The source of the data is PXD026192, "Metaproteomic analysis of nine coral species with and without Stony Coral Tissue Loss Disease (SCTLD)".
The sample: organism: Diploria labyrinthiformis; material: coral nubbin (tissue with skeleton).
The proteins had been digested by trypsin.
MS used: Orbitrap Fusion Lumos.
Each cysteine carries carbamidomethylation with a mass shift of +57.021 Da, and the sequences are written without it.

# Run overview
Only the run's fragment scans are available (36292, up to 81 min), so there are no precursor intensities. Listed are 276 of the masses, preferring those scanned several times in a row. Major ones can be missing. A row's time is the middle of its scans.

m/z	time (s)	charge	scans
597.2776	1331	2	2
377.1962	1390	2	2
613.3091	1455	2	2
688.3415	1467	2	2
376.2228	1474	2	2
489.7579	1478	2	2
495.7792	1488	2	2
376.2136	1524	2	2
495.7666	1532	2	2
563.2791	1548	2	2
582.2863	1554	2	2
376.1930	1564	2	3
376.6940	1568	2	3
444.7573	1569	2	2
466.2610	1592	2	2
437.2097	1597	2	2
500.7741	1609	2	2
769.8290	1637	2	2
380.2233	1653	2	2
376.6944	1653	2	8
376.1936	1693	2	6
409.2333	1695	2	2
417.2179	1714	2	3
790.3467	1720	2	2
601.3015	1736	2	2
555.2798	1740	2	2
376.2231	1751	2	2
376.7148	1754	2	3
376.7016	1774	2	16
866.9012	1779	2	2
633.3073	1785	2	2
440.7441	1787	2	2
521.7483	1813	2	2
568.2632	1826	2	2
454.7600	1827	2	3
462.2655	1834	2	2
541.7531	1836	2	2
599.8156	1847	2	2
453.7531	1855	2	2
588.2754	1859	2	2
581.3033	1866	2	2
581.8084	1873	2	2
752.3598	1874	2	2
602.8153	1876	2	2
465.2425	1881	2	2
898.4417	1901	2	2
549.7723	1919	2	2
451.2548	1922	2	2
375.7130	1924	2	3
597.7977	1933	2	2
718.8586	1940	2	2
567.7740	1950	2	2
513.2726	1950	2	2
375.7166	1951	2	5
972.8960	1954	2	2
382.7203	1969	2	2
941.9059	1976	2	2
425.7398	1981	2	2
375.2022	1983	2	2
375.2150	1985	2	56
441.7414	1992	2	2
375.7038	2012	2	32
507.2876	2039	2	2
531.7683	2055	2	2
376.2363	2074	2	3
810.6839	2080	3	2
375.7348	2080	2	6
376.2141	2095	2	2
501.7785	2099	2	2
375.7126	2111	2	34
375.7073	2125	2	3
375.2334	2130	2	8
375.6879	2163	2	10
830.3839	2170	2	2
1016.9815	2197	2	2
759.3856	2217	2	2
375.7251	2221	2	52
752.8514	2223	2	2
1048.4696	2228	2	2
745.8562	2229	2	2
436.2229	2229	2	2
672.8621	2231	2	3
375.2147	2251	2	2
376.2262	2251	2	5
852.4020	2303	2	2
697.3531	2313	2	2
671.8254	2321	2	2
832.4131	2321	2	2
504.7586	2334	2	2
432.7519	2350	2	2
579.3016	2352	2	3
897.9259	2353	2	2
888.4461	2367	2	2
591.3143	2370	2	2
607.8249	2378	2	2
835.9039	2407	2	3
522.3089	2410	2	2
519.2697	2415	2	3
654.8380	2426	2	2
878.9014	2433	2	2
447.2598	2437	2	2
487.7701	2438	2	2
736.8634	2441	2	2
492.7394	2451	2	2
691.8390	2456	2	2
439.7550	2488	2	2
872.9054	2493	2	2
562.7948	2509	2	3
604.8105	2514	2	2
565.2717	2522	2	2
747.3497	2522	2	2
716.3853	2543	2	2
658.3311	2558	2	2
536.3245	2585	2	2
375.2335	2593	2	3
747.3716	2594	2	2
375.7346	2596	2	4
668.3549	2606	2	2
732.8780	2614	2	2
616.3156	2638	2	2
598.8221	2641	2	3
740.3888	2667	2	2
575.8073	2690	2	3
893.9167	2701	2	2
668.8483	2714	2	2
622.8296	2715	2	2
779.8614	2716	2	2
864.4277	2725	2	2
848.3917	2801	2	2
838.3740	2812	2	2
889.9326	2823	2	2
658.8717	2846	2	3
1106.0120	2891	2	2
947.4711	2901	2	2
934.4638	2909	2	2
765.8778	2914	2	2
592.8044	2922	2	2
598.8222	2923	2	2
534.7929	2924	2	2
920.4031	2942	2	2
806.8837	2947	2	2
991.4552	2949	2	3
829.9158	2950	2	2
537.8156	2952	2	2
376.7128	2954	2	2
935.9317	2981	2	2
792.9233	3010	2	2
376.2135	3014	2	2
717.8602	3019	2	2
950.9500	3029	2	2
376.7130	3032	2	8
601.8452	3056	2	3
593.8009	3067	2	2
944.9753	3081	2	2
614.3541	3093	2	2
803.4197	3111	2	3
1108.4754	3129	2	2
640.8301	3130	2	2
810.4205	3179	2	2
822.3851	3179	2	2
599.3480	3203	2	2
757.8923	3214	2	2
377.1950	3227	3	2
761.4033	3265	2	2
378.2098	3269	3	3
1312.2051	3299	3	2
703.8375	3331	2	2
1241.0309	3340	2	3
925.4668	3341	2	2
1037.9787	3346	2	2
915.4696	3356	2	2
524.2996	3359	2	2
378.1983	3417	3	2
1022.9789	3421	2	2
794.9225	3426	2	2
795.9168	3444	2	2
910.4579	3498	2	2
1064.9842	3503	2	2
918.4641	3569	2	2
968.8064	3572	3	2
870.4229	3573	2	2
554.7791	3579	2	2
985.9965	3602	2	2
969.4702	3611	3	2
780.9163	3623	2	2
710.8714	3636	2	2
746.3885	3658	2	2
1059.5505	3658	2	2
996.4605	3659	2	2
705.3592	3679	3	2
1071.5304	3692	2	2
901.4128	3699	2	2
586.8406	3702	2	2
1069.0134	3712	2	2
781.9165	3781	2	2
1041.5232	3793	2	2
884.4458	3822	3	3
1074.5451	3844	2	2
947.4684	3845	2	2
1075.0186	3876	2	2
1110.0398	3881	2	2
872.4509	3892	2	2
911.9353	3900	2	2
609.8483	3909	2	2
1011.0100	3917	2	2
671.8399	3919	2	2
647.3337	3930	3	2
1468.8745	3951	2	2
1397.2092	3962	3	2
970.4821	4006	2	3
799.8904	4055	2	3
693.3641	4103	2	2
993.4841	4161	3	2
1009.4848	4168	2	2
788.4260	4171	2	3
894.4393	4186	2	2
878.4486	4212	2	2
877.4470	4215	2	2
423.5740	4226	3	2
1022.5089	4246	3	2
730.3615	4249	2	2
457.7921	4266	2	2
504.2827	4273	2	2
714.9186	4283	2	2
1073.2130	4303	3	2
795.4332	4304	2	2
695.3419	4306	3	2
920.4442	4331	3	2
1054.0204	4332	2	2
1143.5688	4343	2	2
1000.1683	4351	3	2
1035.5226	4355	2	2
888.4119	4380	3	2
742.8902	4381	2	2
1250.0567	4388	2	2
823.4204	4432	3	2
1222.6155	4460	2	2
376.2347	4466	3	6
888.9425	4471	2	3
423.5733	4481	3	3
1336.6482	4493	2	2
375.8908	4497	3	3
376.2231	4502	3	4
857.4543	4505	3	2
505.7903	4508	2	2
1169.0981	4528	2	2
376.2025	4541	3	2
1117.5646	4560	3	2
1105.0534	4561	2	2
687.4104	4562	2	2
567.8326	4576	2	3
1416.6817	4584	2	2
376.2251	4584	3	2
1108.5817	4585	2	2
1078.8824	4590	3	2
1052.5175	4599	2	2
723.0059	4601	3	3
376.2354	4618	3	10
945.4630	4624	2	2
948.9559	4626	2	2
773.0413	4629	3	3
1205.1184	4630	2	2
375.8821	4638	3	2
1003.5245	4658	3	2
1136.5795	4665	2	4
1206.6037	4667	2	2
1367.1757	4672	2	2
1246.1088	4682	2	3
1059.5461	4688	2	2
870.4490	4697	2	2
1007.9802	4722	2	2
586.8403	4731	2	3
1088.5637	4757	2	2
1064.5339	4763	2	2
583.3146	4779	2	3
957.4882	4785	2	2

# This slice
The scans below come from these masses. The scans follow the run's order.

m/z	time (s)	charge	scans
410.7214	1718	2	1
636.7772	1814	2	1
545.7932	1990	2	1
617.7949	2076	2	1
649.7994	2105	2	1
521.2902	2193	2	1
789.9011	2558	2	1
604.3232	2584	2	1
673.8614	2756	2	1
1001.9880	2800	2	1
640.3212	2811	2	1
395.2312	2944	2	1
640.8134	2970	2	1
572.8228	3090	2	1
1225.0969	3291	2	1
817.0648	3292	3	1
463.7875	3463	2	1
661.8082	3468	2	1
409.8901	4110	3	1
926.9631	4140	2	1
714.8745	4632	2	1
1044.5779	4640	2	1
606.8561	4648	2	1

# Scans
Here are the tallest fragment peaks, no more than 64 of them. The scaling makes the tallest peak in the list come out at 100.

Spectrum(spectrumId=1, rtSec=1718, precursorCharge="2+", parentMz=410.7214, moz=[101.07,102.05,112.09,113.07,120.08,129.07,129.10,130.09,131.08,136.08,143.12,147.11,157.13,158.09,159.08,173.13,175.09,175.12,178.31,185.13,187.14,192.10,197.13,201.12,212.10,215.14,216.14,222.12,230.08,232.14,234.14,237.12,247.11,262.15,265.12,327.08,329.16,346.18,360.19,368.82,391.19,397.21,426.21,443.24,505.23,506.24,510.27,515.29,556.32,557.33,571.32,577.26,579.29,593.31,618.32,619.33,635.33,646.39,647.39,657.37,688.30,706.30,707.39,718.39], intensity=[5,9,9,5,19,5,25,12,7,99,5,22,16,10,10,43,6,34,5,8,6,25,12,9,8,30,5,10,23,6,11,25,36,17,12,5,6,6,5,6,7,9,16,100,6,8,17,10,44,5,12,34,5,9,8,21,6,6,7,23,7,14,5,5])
Likeliest peptide: YTLPNGR (very strong)
Marked peaks:
* 112.09 = Imm-R-17
* 136.08 = Imm-Y
* 158.09 = y1-17
* 175.12 = y1
* 187.14 = TL-28 internal
* 197.13 = TL-18 internal
* 212.10 = PN internal
* 215.14 = TL internal
* 222.12 = y4^2+
* 232.14 = y2
* 237.12 = a2
* 247.11 = b2-18
* 265.12 = b2
* 329.16 = y3-17
* 346.18 = y3
* 360.19 = b3-18
* 426.21 = y4-17
* 443.24 = y4
* 556.32 = y5
* 657.37 = y6

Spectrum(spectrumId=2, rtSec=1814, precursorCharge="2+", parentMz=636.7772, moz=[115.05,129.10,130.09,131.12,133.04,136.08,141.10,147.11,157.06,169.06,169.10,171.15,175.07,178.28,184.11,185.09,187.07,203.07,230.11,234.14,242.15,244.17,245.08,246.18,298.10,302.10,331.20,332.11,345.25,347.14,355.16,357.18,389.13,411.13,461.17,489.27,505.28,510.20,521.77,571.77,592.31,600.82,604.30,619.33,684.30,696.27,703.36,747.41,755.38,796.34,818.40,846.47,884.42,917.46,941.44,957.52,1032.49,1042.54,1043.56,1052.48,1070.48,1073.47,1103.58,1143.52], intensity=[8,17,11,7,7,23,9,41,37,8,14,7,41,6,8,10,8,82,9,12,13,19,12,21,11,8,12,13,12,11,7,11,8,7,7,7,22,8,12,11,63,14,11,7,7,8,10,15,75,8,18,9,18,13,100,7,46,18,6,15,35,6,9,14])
Likeliest peptide: SDEGEYSCVVK (very strong)
Marked peaks:
* 129.10 = y1-18
* 130.09 = y1-17
* 133.04 = Imm-C(cam)
* 136.08 = Imm-Y
* 147.11 = y1
* 169.06 = EG-18 internal
* 175.07 = a2
* 187.07 = EG internal
* 203.07 = b2
* 245.08 = DE internal
* 246.18 = y2
* 302.10 = DEG internal
* 332.11 = b3
* 345.25 = y3
* 347.14 = SCV internal
* 389.13 = b4
* 411.13 = YSC internal
* 505.28 = y4
* 510.20 = YSCV internal
* 592.31 = y5
* 755.38 = y6
* 884.42 = y7
* 941.44 = y8
* 1052.48 = y9-18
* 1070.48 = y9

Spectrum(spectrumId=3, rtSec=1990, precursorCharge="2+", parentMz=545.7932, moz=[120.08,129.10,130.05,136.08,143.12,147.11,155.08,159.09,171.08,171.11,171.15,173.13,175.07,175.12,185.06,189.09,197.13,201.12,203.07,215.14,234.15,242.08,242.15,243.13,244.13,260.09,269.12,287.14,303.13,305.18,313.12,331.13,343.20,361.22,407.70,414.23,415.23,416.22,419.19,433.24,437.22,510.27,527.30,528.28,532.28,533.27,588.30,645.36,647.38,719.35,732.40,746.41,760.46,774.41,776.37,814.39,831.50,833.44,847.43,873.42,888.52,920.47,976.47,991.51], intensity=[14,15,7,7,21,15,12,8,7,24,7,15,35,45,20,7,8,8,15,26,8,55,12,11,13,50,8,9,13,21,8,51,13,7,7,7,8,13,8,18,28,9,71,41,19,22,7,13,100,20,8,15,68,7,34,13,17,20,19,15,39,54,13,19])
Likeliest peptide: VASSTLLEDR (very strong)
Marked peaks:
* 143.12 = a2
* 171.11 = b2
* 175.12 = y1
* 419.19 = y3
* 532.28 = y4
* 645.36 = y5
* 746.41 = y6
* 833.44 = y7
* 920.47 = y8
* 991.51 = y9

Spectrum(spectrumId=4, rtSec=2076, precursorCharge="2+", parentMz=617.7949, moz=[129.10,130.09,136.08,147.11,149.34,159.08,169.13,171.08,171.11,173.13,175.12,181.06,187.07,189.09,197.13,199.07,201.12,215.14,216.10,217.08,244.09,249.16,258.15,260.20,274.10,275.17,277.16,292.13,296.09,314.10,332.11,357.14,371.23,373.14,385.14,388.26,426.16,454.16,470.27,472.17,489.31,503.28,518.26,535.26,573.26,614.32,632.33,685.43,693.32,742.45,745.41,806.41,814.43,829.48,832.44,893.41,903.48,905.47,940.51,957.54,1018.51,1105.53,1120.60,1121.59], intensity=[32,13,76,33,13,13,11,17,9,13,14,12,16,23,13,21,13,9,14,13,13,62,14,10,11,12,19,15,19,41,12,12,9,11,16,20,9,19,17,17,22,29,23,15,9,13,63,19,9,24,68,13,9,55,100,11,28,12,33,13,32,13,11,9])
Likeliest peptide: ESDASLEDQLK (very strong)
Marked peaks:
* 129.10 = y1-18
* 130.09 = y1-17
* 147.11 = y1
* 159.08 = AS internal
* 173.13 = SL-28 internal
* 187.07 = DA internal
* 189.09 = a2
* 199.07 = b2-18
* 201.12 = SL internal
* 216.10 = DQ-28 internal
* 217.08 = b2
* 244.09 = DQ internal
* 260.20 = y2
* 274.10 = SDA internal
* 314.10 = b3-18
* 332.11 = b3
* 371.23 = y3-17
* 373.14 = EDQ internal
* 385.14 = b4-18
* 388.26 = y3
* 472.17 = b5-18
* 503.28 = y4
* 614.32 = y5-18
* 632.33 = y5
* 745.41 = y6
* 814.43 = y7-18
* 832.44 = y7
* 903.48 = y8
* 1018.51 = y9
* 1105.53 = y10

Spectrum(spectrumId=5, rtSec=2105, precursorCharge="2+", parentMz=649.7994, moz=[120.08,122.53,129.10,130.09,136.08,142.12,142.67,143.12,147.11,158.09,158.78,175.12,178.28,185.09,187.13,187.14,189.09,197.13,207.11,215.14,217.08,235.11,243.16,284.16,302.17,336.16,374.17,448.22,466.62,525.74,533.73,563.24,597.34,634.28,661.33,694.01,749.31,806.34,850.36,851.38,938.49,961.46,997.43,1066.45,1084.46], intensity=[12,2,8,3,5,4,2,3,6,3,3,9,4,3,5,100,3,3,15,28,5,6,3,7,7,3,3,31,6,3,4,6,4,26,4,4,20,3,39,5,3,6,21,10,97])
Likeliest peptide: TISFTN(deam)ADGSER (very strong)
Marked peaks:
* 120.08 = Imm-F
* 158.09 = y1-17
* 175.12 = y1
* 187.14 = a2
* 189.09 = TN(deam)-28 internal
* 197.13 = b2-18
* 207.11 = SF-28 internal
* 215.14 = b2
* 217.08 = TN(deam) internal
* 235.11 = SF internal
* 284.16 = b3-18
* 302.17 = b3
* 336.16 = SFT internal
* 374.17 = y3-17
* 448.22 = y4
* 533.73 = y10-18^2+
* 634.28 = y6
* 749.31 = y7
* 850.36 = y8
* 851.38 = b8
* 997.43 = y9
* 1066.45 = y10-18
* 1084.46 = y10

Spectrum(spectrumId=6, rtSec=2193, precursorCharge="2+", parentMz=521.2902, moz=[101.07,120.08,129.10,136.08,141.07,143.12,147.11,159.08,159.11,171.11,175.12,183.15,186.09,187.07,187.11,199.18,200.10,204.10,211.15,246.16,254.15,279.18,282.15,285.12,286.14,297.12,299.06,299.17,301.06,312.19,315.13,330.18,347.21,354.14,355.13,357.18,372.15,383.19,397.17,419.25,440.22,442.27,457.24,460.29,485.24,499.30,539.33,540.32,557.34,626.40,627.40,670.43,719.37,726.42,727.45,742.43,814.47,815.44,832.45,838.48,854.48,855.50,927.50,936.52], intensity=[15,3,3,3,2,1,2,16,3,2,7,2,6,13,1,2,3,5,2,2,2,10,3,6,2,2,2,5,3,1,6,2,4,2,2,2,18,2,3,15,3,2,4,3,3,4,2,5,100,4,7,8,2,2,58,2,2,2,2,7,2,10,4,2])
Likeliest peptide: DAQGLPLTAR (very strong)
Marked peaks:
* 101.07 = Imm-Q
* 143.12 = GL-28 internal
* 159.08 = a2
* 171.11 = GL internal
* 175.12 = y1
* 183.15 = LP-28 internal
* 186.09 = QG internal
* 187.07 = b2
* 200.10 = AQ internal
* 211.15 = LP internal
* 246.16 = y2
* 279.18 = y5^2+
* 297.12 = b3-18
* 299.17 = QGL internal
* 312.19 = PLT internal
* 315.13 = b3
* 330.18 = y3-17
* 347.21 = y3
* 354.14 = b4-18
* 355.13 = b4-17
* 372.15 = b4
* 419.25 = y8-18^2+
* 457.24 = a5
* 460.29 = y4
* 485.24 = b5
* 539.33 = y5-18
* 540.32 = y5-17
* 557.34 = y5
* 670.43 = y6
* 727.45 = y7
* 838.48 = y8-17
* 855.50 = y8

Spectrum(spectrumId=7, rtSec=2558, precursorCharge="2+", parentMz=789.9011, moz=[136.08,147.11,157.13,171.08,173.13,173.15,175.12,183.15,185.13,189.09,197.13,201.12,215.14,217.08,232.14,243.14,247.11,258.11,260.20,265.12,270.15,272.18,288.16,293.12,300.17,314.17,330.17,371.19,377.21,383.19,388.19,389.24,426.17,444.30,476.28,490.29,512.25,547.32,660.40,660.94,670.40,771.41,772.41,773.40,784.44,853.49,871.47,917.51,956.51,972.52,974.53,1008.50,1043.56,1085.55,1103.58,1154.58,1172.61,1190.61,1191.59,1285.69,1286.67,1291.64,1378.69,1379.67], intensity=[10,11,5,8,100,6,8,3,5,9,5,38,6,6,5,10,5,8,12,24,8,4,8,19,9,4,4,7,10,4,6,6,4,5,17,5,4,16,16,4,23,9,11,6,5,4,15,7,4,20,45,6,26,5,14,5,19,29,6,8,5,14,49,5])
Likeliest peptide: TVSTSEGQELASELK (very strong)
Marked peaks:
* 147.11 = y1
* 157.13 = LA-28 internal
* 171.08 = ST-18 internal
* 173.13 = a2
* 185.13 = LA internal
* 189.09 = ST internal
* 201.12 = b2
* 215.14 = EL-28 internal
* 217.08 = SE internal
* 243.14 = EL internal
* 258.11 = QE internal
* 260.20 = y2
* 270.15 = b3-18
* 288.16 = b3
* 314.17 = ELA internal
* 330.17 = SEL internal
* 371.19 = b4-18
* 389.24 = y3
* 476.28 = y4
* 547.32 = y5
* 660.40 = y6
* 772.41 = y7-17
* 917.51 = y8
* 956.51 = y9-18
* 974.53 = y9
* 1085.55 = y10-18
* 1103.58 = y10
* 1172.61 = y11-18
* 1190.61 = y11
* 1291.64 = y12
* 1378.69 = y13

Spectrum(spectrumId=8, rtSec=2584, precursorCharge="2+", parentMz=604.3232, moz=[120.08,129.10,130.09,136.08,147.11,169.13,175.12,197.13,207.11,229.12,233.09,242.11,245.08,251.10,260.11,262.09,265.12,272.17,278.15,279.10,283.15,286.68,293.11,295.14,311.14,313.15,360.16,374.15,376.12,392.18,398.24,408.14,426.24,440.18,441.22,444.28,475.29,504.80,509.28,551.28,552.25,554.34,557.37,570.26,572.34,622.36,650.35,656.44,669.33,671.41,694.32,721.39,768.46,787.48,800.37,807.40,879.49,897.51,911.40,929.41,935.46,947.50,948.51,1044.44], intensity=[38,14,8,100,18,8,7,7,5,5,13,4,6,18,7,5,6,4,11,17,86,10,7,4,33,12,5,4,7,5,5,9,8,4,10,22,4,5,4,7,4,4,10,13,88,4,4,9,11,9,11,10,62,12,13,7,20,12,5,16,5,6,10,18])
Likeliest peptide: FYEPVPSQIK (very strong)
Marked peaks:
* 120.08 = Imm-F
* 129.10 = y1-18
* 130.09 = y1-17
* 136.08 = Imm-Y
* 147.11 = y1
* 169.13 = PV-28 internal
* 197.13 = PV internal
* 265.12 = YE-28 internal
* 283.15 = a2
* 286.68 = y5^2+
* 293.11 = YE internal
* 295.14 = PSQ-18 internal
* 311.14 = b2
* 313.15 = PSQ internal
* 426.24 = PSQI internal
* 440.18 = b3
* 475.29 = y4
* 509.28 = PVPSQ internal
* 554.34 = y5-18
* 572.34 = y5
* 622.36 = PVPSQI internal
* 671.41 = y6
* 768.46 = y7
* 879.49 = y8-18
* 897.51 = y8

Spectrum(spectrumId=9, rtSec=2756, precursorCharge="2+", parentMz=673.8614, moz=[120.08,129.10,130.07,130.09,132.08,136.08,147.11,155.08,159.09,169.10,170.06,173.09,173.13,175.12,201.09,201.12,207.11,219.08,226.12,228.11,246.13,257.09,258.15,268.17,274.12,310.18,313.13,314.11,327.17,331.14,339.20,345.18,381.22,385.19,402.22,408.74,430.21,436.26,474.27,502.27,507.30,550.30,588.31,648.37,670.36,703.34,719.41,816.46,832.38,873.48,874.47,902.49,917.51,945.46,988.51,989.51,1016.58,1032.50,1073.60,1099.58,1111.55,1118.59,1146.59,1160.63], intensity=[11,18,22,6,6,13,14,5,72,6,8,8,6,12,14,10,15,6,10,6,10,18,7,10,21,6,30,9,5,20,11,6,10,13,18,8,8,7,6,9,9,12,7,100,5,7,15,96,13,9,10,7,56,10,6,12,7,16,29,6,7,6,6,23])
Likeliest peptide: WSGVTPAPGLAYK (very strong)
Marked peaks:
* 129.10 = y1-18
* 130.09 = y1-17
* 136.08 = Imm-Y
* 147.11 = y1
* 155.08 = PG internal
* 159.09 = Imm-W
* 169.10 = PA internal
* 173.13 = VT-28 internal
* 201.12 = VT internal
* 226.12 = APG internal
* 246.13 = a2
* 258.15 = GVT internal
* 268.17 = PGL internal
* 274.12 = b2
* 310.18 = y2
* 313.13 = b3-18
* 331.14 = b3
* 339.20 = APGL internal
* 345.18 = SGVT internal
* 381.22 = y3
* 402.22 = a4
* 408.74 = y8^2+
* 430.21 = b4
* 436.26 = PAPGL internal
* 502.27 = PGLAY internal
* 507.30 = PAPGLA internal
* 648.37 = y6
* 719.41 = y7
* 816.46 = y8
* 917.51 = y9
* 1016.58 = y10
* 1073.60 = y11
* 1160.63 = y12

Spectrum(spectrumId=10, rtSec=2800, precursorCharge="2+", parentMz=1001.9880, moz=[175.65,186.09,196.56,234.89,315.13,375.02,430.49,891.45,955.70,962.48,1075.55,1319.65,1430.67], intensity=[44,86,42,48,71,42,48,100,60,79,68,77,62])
Likeliest peptide: NAEQLQDELAAQDESITK (strong)
Marked peaks:
* 186.09 = b2
* 315.13 = b3
* 891.45 = y8
* 962.48 = y9
* 1075.55 = y10
* 1319.65 = y12
* 1430.67 = y13-17

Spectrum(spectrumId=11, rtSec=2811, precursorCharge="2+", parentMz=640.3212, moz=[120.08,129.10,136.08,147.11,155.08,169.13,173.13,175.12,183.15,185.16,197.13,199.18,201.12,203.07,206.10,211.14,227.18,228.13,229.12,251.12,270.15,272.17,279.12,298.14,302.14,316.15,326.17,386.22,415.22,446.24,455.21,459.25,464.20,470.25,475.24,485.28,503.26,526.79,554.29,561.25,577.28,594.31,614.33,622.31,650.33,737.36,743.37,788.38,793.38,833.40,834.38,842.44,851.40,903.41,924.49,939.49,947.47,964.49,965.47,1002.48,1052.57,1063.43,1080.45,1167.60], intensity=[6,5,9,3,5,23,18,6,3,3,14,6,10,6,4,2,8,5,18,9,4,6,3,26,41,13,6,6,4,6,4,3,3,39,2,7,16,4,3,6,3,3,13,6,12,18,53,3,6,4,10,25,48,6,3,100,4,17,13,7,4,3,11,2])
Likeliest peptide: DSLINSFGPSSR (very strong)
Marked peaks:
* 120.08 = Imm-F
* 175.12 = y1
* 203.07 = b2
* 298.14 = b3-18
* 316.15 = b3
* 446.24 = y4
* 503.26 = y5
* 650.33 = y6
* 737.36 = y7
* 833.40 = y8-18
* 834.38 = y8-17
* 851.40 = y8
* 947.47 = y9-17
* 964.49 = y9

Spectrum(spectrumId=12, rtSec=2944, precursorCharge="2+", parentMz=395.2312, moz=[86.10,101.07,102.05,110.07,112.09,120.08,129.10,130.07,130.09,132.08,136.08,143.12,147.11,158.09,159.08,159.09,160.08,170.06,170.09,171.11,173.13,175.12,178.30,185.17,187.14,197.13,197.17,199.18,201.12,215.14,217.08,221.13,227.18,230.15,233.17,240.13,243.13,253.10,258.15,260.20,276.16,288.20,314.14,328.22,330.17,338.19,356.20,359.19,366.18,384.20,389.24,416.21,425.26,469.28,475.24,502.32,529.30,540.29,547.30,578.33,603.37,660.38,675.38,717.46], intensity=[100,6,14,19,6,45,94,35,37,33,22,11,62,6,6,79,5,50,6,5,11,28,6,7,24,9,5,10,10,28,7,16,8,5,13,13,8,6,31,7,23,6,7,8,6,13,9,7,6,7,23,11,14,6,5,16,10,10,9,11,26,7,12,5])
Likeliest peptide: unidentified

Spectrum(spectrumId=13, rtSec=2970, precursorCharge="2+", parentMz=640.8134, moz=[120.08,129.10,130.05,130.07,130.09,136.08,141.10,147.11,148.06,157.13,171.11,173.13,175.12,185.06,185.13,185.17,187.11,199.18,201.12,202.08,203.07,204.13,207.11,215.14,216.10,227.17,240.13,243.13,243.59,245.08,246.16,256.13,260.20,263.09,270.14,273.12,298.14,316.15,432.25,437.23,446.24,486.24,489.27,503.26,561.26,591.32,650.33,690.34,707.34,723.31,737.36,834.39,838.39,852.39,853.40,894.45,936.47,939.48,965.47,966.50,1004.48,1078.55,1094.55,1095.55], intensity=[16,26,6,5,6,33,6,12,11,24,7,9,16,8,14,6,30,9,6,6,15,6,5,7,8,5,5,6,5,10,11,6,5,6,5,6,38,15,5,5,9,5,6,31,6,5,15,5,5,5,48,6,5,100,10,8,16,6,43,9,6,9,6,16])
Compared with scan 11, the neutral mass is about 0.98 Da heavier. The peaks in common include that scan's b2, b3, y1, y4, y5, y6 and y7. Moved by the same mass: scan 11's y8 to 852.39, y9 to 965.47.
Likeliest peptide: DSLIN(deam)SFGPSSR (very strong)
Marked peaks:
* 120.08 = Imm-F
* 173.13 = SL-28 internal
* 175.12 = y1
* 185.06 = b2-18
* 199.18 = LI-28 internal
* 201.12 = SL internal
* 203.07 = b2
* 227.17 = LI internal
* 298.14 = b3-18
* 316.15 = b3
* 446.24 = y4
* 503.26 = y5
* 650.33 = y6
* 737.36 = y7
* 852.39 = y8
* 965.47 = y9
* 1078.55 = y10

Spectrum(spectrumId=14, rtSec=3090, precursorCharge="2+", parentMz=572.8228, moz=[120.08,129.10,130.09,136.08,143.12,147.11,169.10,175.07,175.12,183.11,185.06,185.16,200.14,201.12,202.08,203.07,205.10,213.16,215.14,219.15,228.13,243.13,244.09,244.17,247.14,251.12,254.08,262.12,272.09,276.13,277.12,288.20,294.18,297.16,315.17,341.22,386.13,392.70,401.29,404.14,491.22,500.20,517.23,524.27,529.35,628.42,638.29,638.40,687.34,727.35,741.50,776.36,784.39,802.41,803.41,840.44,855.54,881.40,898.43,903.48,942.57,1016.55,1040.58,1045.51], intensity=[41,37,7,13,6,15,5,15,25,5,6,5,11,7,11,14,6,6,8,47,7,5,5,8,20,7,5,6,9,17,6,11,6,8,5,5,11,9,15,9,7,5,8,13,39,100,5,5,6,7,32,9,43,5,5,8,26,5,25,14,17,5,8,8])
Likeliest peptide: DSSNIVQLIR (very strong)
Marked peaks:
* 175.07 = a2
* 175.12 = y1
* 185.06 = b2-18
* 203.07 = b2
* 272.09 = b3-18
* 288.20 = y2
* 297.16 = SNI-18 internal
* 315.17 = SNI internal
* 341.22 = IVQ internal
* 386.13 = b4-18
* 401.29 = y3
* 404.14 = b4
* 500.20 = b5-17
* 517.23 = b5
* 529.35 = y4
* 628.42 = y5
* 741.50 = y6
* 855.54 = y7
* 942.57 = y8

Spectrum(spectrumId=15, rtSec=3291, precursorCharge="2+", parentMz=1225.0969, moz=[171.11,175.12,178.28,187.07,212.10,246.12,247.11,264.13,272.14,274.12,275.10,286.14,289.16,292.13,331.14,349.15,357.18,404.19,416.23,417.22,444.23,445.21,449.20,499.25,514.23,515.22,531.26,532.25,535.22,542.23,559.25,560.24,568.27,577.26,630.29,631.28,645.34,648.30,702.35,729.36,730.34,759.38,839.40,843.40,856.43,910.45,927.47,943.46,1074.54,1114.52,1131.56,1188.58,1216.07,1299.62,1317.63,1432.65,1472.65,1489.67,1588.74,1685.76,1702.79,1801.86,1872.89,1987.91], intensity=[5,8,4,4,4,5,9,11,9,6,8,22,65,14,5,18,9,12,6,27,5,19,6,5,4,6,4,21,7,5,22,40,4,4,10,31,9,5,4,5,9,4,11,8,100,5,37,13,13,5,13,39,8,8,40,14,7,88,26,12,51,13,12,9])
Likeliest peptide: KYGIDAVNVGDEGGFAPNIQDNR (very strong)
Marked peaks:
* 171.11 = GI internal
* 175.12 = y1
* 187.07 = DA internal
* 212.10 = PN internal
* 272.14 = y2-17
* 286.14 = GID internal
* 289.16 = y2
* 357.18 = IQD internal
* 404.19 = y3
* 449.20 = YGID internal
* 515.22 = y4-17
* 532.25 = y4
* 568.27 = PNIQD internal
* 645.34 = y5
* 759.38 = y6
* 839.40 = y7-17
* 856.43 = y7
* 910.45 = y8-17
* 927.47 = y8
* 1074.54 = y9
* 1131.56 = y10
* 1188.58 = y11
* 1299.62 = y12-18
* 1317.63 = y12
* 1432.65 = y13
* 1472.65 = y14-17
* 1489.67 = y14
* 1588.74 = y15
* 1685.76 = y16-17
* 1702.79 = y16
* 1801.86 = y17
* 1872.89 = y18
* 1987.91 = y19

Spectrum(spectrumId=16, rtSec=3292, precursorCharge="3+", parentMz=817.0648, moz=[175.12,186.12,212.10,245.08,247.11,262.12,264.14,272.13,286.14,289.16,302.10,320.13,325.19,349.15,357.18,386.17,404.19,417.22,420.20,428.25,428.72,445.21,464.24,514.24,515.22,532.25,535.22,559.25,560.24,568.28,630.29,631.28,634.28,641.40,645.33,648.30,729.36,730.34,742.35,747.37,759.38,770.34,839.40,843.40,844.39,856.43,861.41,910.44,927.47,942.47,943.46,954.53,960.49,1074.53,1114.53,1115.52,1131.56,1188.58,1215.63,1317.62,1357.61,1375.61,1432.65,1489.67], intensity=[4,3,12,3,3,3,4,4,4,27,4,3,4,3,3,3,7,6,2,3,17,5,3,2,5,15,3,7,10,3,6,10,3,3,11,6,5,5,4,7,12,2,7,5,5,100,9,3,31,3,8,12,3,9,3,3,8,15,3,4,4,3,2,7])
The same neutral mass as scan 15, in a different charge state and at about the same time. The peaks in common include scan 15's y7, y8, y9, y10, y11, y12, y13 and y14.
Likeliest peptide: KYGIDAVNVGDEGGFAPNIQDNR (very strong)
Marked peaks:
* 175.12 = y1
* 212.10 = PN internal
* 245.08 = DE internal
* 262.12 = GGF internal
* 286.14 = GID internal
* 289.16 = y2
* 302.10 = GDE internal
* 325.19 = PNI internal
* 357.18 = IQD internal
* 386.17 = NVGD internal
* 404.19 = y3
* 420.20 = y7-17^2+
* 428.72 = y7^2+
* 464.24 = y8^2+
* 514.24 = y4-18
* 515.22 = y4-17
* 532.25 = y4
* 568.28 = PNIQD internal
* 645.33 = y5
* 742.35 = y6-17
* 759.38 = y6
* 839.40 = y7-17
* 856.43 = y7
* 910.44 = y8-17
* 927.47 = y8
* 1074.53 = y9
* 1131.56 = y10
* 1188.58 = y11
* 1317.62 = y12
* 1432.65 = y13
* 1489.67 = y14

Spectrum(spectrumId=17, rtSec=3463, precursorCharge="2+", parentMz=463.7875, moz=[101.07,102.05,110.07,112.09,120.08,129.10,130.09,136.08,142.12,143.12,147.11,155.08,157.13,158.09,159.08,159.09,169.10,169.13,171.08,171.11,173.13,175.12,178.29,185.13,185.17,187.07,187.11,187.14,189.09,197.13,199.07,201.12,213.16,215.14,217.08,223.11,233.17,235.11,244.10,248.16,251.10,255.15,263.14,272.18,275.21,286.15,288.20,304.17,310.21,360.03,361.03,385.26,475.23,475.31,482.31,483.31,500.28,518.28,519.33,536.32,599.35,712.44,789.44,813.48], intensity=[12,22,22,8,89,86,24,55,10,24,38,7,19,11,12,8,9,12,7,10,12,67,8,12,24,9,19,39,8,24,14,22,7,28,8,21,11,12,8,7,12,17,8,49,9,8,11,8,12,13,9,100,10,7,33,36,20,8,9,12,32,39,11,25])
Likeliest peptide: LTLVDPLR (very strong)
Marked peaks:
* 112.09 = Imm-R-17
* 158.09 = y1-17
* 175.12 = y1
* 187.14 = a2
* 197.13 = b2-18
* 215.14 = b2
* 288.20 = y2
* 310.21 = b3-18
* 385.26 = y3
* 500.28 = y4
* 599.35 = y5
* 712.44 = y6
* 813.48 = y7

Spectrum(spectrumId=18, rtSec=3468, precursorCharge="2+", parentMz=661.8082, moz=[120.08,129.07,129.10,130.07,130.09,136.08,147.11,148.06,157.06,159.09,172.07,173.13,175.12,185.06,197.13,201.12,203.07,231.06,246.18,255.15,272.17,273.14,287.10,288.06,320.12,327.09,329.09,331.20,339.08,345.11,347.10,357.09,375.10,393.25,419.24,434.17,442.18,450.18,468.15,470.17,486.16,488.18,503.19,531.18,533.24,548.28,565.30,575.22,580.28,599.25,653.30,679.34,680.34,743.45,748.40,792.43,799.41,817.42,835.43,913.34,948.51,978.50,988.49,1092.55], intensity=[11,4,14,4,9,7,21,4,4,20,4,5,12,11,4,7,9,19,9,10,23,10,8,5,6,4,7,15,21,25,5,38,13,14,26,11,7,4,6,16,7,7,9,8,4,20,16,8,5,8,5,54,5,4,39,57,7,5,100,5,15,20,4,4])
Likeliest peptide: DDNWLNGDFVK (very strong)
Marked peaks:
* 120.08 = Imm-F
* 129.10 = y1-18
* 130.09 = y1-17
* 147.11 = y1
* 159.09 = Imm-W
* 203.07 = a2
* 231.06 = b2
* 246.18 = y2
* 287.10 = NGD internal
* 320.12 = GDF internal
* 327.09 = b3-18
* 345.11 = b3
* 393.25 = y3
* 434.17 = NGDF internal
* 503.19 = a4
* 531.18 = b4
* 565.30 = y5
* 653.30 = p-17^2+
* 679.34 = y6
* 792.43 = y7
* 913.34 = b8-17
* 978.50 = y8
* 1092.55 = y9

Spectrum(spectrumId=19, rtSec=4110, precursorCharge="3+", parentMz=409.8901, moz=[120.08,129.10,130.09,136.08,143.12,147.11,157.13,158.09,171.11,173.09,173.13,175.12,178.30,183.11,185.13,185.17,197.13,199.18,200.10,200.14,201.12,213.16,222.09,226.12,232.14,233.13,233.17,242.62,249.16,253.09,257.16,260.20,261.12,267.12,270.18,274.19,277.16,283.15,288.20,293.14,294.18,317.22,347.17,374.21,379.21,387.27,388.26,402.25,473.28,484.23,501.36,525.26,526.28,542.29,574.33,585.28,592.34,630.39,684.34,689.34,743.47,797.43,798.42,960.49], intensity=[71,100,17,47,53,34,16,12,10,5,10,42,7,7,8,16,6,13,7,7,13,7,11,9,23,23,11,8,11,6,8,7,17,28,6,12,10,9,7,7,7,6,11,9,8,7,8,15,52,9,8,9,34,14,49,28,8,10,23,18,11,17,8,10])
Likeliest peptide: GIPYLVTHDGR (very strong)
Marked peaks:
* 136.08 = Imm-Y
* 143.12 = a2
* 158.09 = y1-17
* 171.11 = b2
* 175.12 = y1
* 232.14 = y2
* 242.62 = y4^2+
* 293.14 = y5^2+
* 347.17 = y3
* 374.21 = IPY internal
* 484.23 = y4
* 585.28 = y5
* 684.34 = y6
* 797.43 = y7
* 960.49 = y8

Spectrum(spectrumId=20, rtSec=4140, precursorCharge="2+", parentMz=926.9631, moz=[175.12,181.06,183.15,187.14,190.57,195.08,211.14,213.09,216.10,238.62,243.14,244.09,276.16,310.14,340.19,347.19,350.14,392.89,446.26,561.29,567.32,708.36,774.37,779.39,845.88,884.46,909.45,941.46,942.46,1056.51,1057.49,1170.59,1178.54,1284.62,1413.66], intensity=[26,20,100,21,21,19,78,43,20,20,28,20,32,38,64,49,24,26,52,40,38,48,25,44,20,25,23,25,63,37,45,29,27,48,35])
Likeliest peptide: ETPLENLNYAFDVAEK (very strong)
Marked peaks:
* 213.09 = b2-18
* 276.16 = y2
* 310.14 = b3-18
* 340.19 = PLE internal
* 347.19 = y3
* 446.26 = y4
* 561.29 = y5
* 567.32 = PLENL internal
* 708.36 = y6
* 779.39 = y7
* 942.46 = y8
* 1056.51 = y9
* 1057.49 = b9-17

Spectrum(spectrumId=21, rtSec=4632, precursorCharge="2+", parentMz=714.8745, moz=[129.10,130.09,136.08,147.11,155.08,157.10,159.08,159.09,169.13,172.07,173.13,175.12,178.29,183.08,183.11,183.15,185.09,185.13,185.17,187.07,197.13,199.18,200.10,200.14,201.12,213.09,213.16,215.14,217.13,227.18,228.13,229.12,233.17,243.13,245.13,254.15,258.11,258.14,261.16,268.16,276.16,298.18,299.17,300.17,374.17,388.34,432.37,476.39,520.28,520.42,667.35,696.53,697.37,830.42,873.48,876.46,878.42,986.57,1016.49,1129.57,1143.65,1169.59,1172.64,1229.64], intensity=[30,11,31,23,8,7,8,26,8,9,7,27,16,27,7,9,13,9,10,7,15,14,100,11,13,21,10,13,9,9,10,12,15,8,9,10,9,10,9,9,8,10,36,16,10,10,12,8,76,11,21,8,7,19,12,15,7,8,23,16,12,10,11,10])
Likeliest peptide: AQVLWYFPFEK via the M+1 peak (very strong)
Marked peaks:
* 129.10 = y1-18
* 130.09 = y1-17
* 136.08 = Imm-Y
* 147.11 = y1
* 159.09 = Imm-W
* 183.08 = b2-17
* 185.17 = VL-28 internal
* 200.10 = b2
* 200.14 = QV-28 internal
* 213.16 = VL internal
* 217.13 = FP-28 internal
* 228.13 = QV internal
* 245.13 = FP internal
* 258.14 = y2-18
* 299.17 = b3
* 300.17 = LW internal
* 374.17 = PFE internal
* 520.28 = y4
* 667.35 = y5
* 830.42 = y6
* 1016.49 = y7
* 1129.57 = y8

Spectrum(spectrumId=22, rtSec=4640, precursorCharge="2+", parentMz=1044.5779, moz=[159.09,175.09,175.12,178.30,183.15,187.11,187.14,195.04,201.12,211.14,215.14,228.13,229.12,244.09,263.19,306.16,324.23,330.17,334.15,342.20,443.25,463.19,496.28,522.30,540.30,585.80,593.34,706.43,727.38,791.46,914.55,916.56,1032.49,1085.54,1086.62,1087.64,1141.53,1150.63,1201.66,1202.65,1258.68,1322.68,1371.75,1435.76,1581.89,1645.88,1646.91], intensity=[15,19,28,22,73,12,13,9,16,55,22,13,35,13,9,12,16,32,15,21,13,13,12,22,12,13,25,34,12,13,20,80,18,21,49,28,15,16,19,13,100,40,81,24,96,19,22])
Likeliest peptide: IDLTPILGDSM(ox)PILASFLR (very strong)
Marked peaks:
* 175.12 = y1
* 201.12 = a2
* 229.12 = b2
* 324.23 = PIL internal
* 330.17 = DLT internal
* 342.20 = b3
* 443.25 = b4
* 496.28 = PILGD internal
* 522.30 = y4
* 540.30 = b5
* 593.34 = y5
* 706.43 = y6
* 916.56 = y8
* 1150.63 = y10
* 1201.66 = y11-64
* 1258.68 = y12-64
* 1322.68 = y12
* 1435.76 = y13
* 1581.89 = y15-64
* 1645.88 = y15

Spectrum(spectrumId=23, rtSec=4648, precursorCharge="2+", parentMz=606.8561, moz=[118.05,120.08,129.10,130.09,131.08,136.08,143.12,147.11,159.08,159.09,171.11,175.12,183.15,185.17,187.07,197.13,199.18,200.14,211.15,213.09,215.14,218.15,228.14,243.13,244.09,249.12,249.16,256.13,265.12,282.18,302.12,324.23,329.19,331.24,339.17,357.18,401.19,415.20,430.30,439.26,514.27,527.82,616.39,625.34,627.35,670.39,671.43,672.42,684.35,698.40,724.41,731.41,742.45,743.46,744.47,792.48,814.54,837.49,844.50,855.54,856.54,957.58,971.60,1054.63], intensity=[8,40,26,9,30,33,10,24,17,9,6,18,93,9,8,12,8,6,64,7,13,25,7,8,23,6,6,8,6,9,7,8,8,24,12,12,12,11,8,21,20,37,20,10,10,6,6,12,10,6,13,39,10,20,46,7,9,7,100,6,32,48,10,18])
Likeliest peptide: SAPLLDWVLAK (very strong)
Marked peaks:
* 129.10 = y1-18
* 130.09 = y1-17
* 131.08 = a2
* 147.11 = y1
* 159.08 = b2
* 159.09 = Imm-W
* 200.14 = y2-18
* 218.15 = y2
* 228.14 = a3
* 256.13 = b3
* 282.18 = APL internal
* 324.23 = PLL internal
* 331.24 = y3
* 401.19 = DWV internal
* 415.20 = LDW internal
* 430.30 = y4
* 439.26 = PLLD internal
* 514.27 = LDWV internal
* 527.82 = y9^2+
* 616.39 = y5
* 625.34 = PLLDW internal
* 724.41 = PLLDWV internal
* 731.41 = y6
* 844.50 = y7
* 957.58 = y8
* 1054.63 = y9

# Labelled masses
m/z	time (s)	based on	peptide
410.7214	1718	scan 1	YTLPNGR
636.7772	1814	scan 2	SDEGEYSCVVK
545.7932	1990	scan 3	VASSTLLEDR
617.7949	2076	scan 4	ESDASLEDQLK
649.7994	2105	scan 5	TISFTN(deam)ADGSER
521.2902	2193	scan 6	DAQGLPLTAR
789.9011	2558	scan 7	TVSTSEGQELASELK
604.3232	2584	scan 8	FYEPVPSQIK
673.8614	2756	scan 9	WSGVTPAPGLAYK
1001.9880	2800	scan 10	NAEQLQDELAAQDESITK
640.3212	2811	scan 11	DSLINSFGPSSR
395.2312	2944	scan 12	no label
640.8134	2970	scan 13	DSLIN(deam)SFGPSSR
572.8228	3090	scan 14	DSSNIVQLIR
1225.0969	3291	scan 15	KYGIDAVNVGDEGGFAPNIQDNR
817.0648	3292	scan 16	KYGIDAVNVGDEGGFAPNIQDNR
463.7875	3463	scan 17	LTLVDPLR
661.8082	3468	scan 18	DDNWLNGDFVK
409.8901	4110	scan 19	GIPYLVTHDGR
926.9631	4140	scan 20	ETPLENLNYAFDVAEK
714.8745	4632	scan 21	AQVLWYFPFEK via the M+1 peak
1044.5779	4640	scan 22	IDLTPILGDSM(ox)PILASFLR
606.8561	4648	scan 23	SAPLLDWVLAK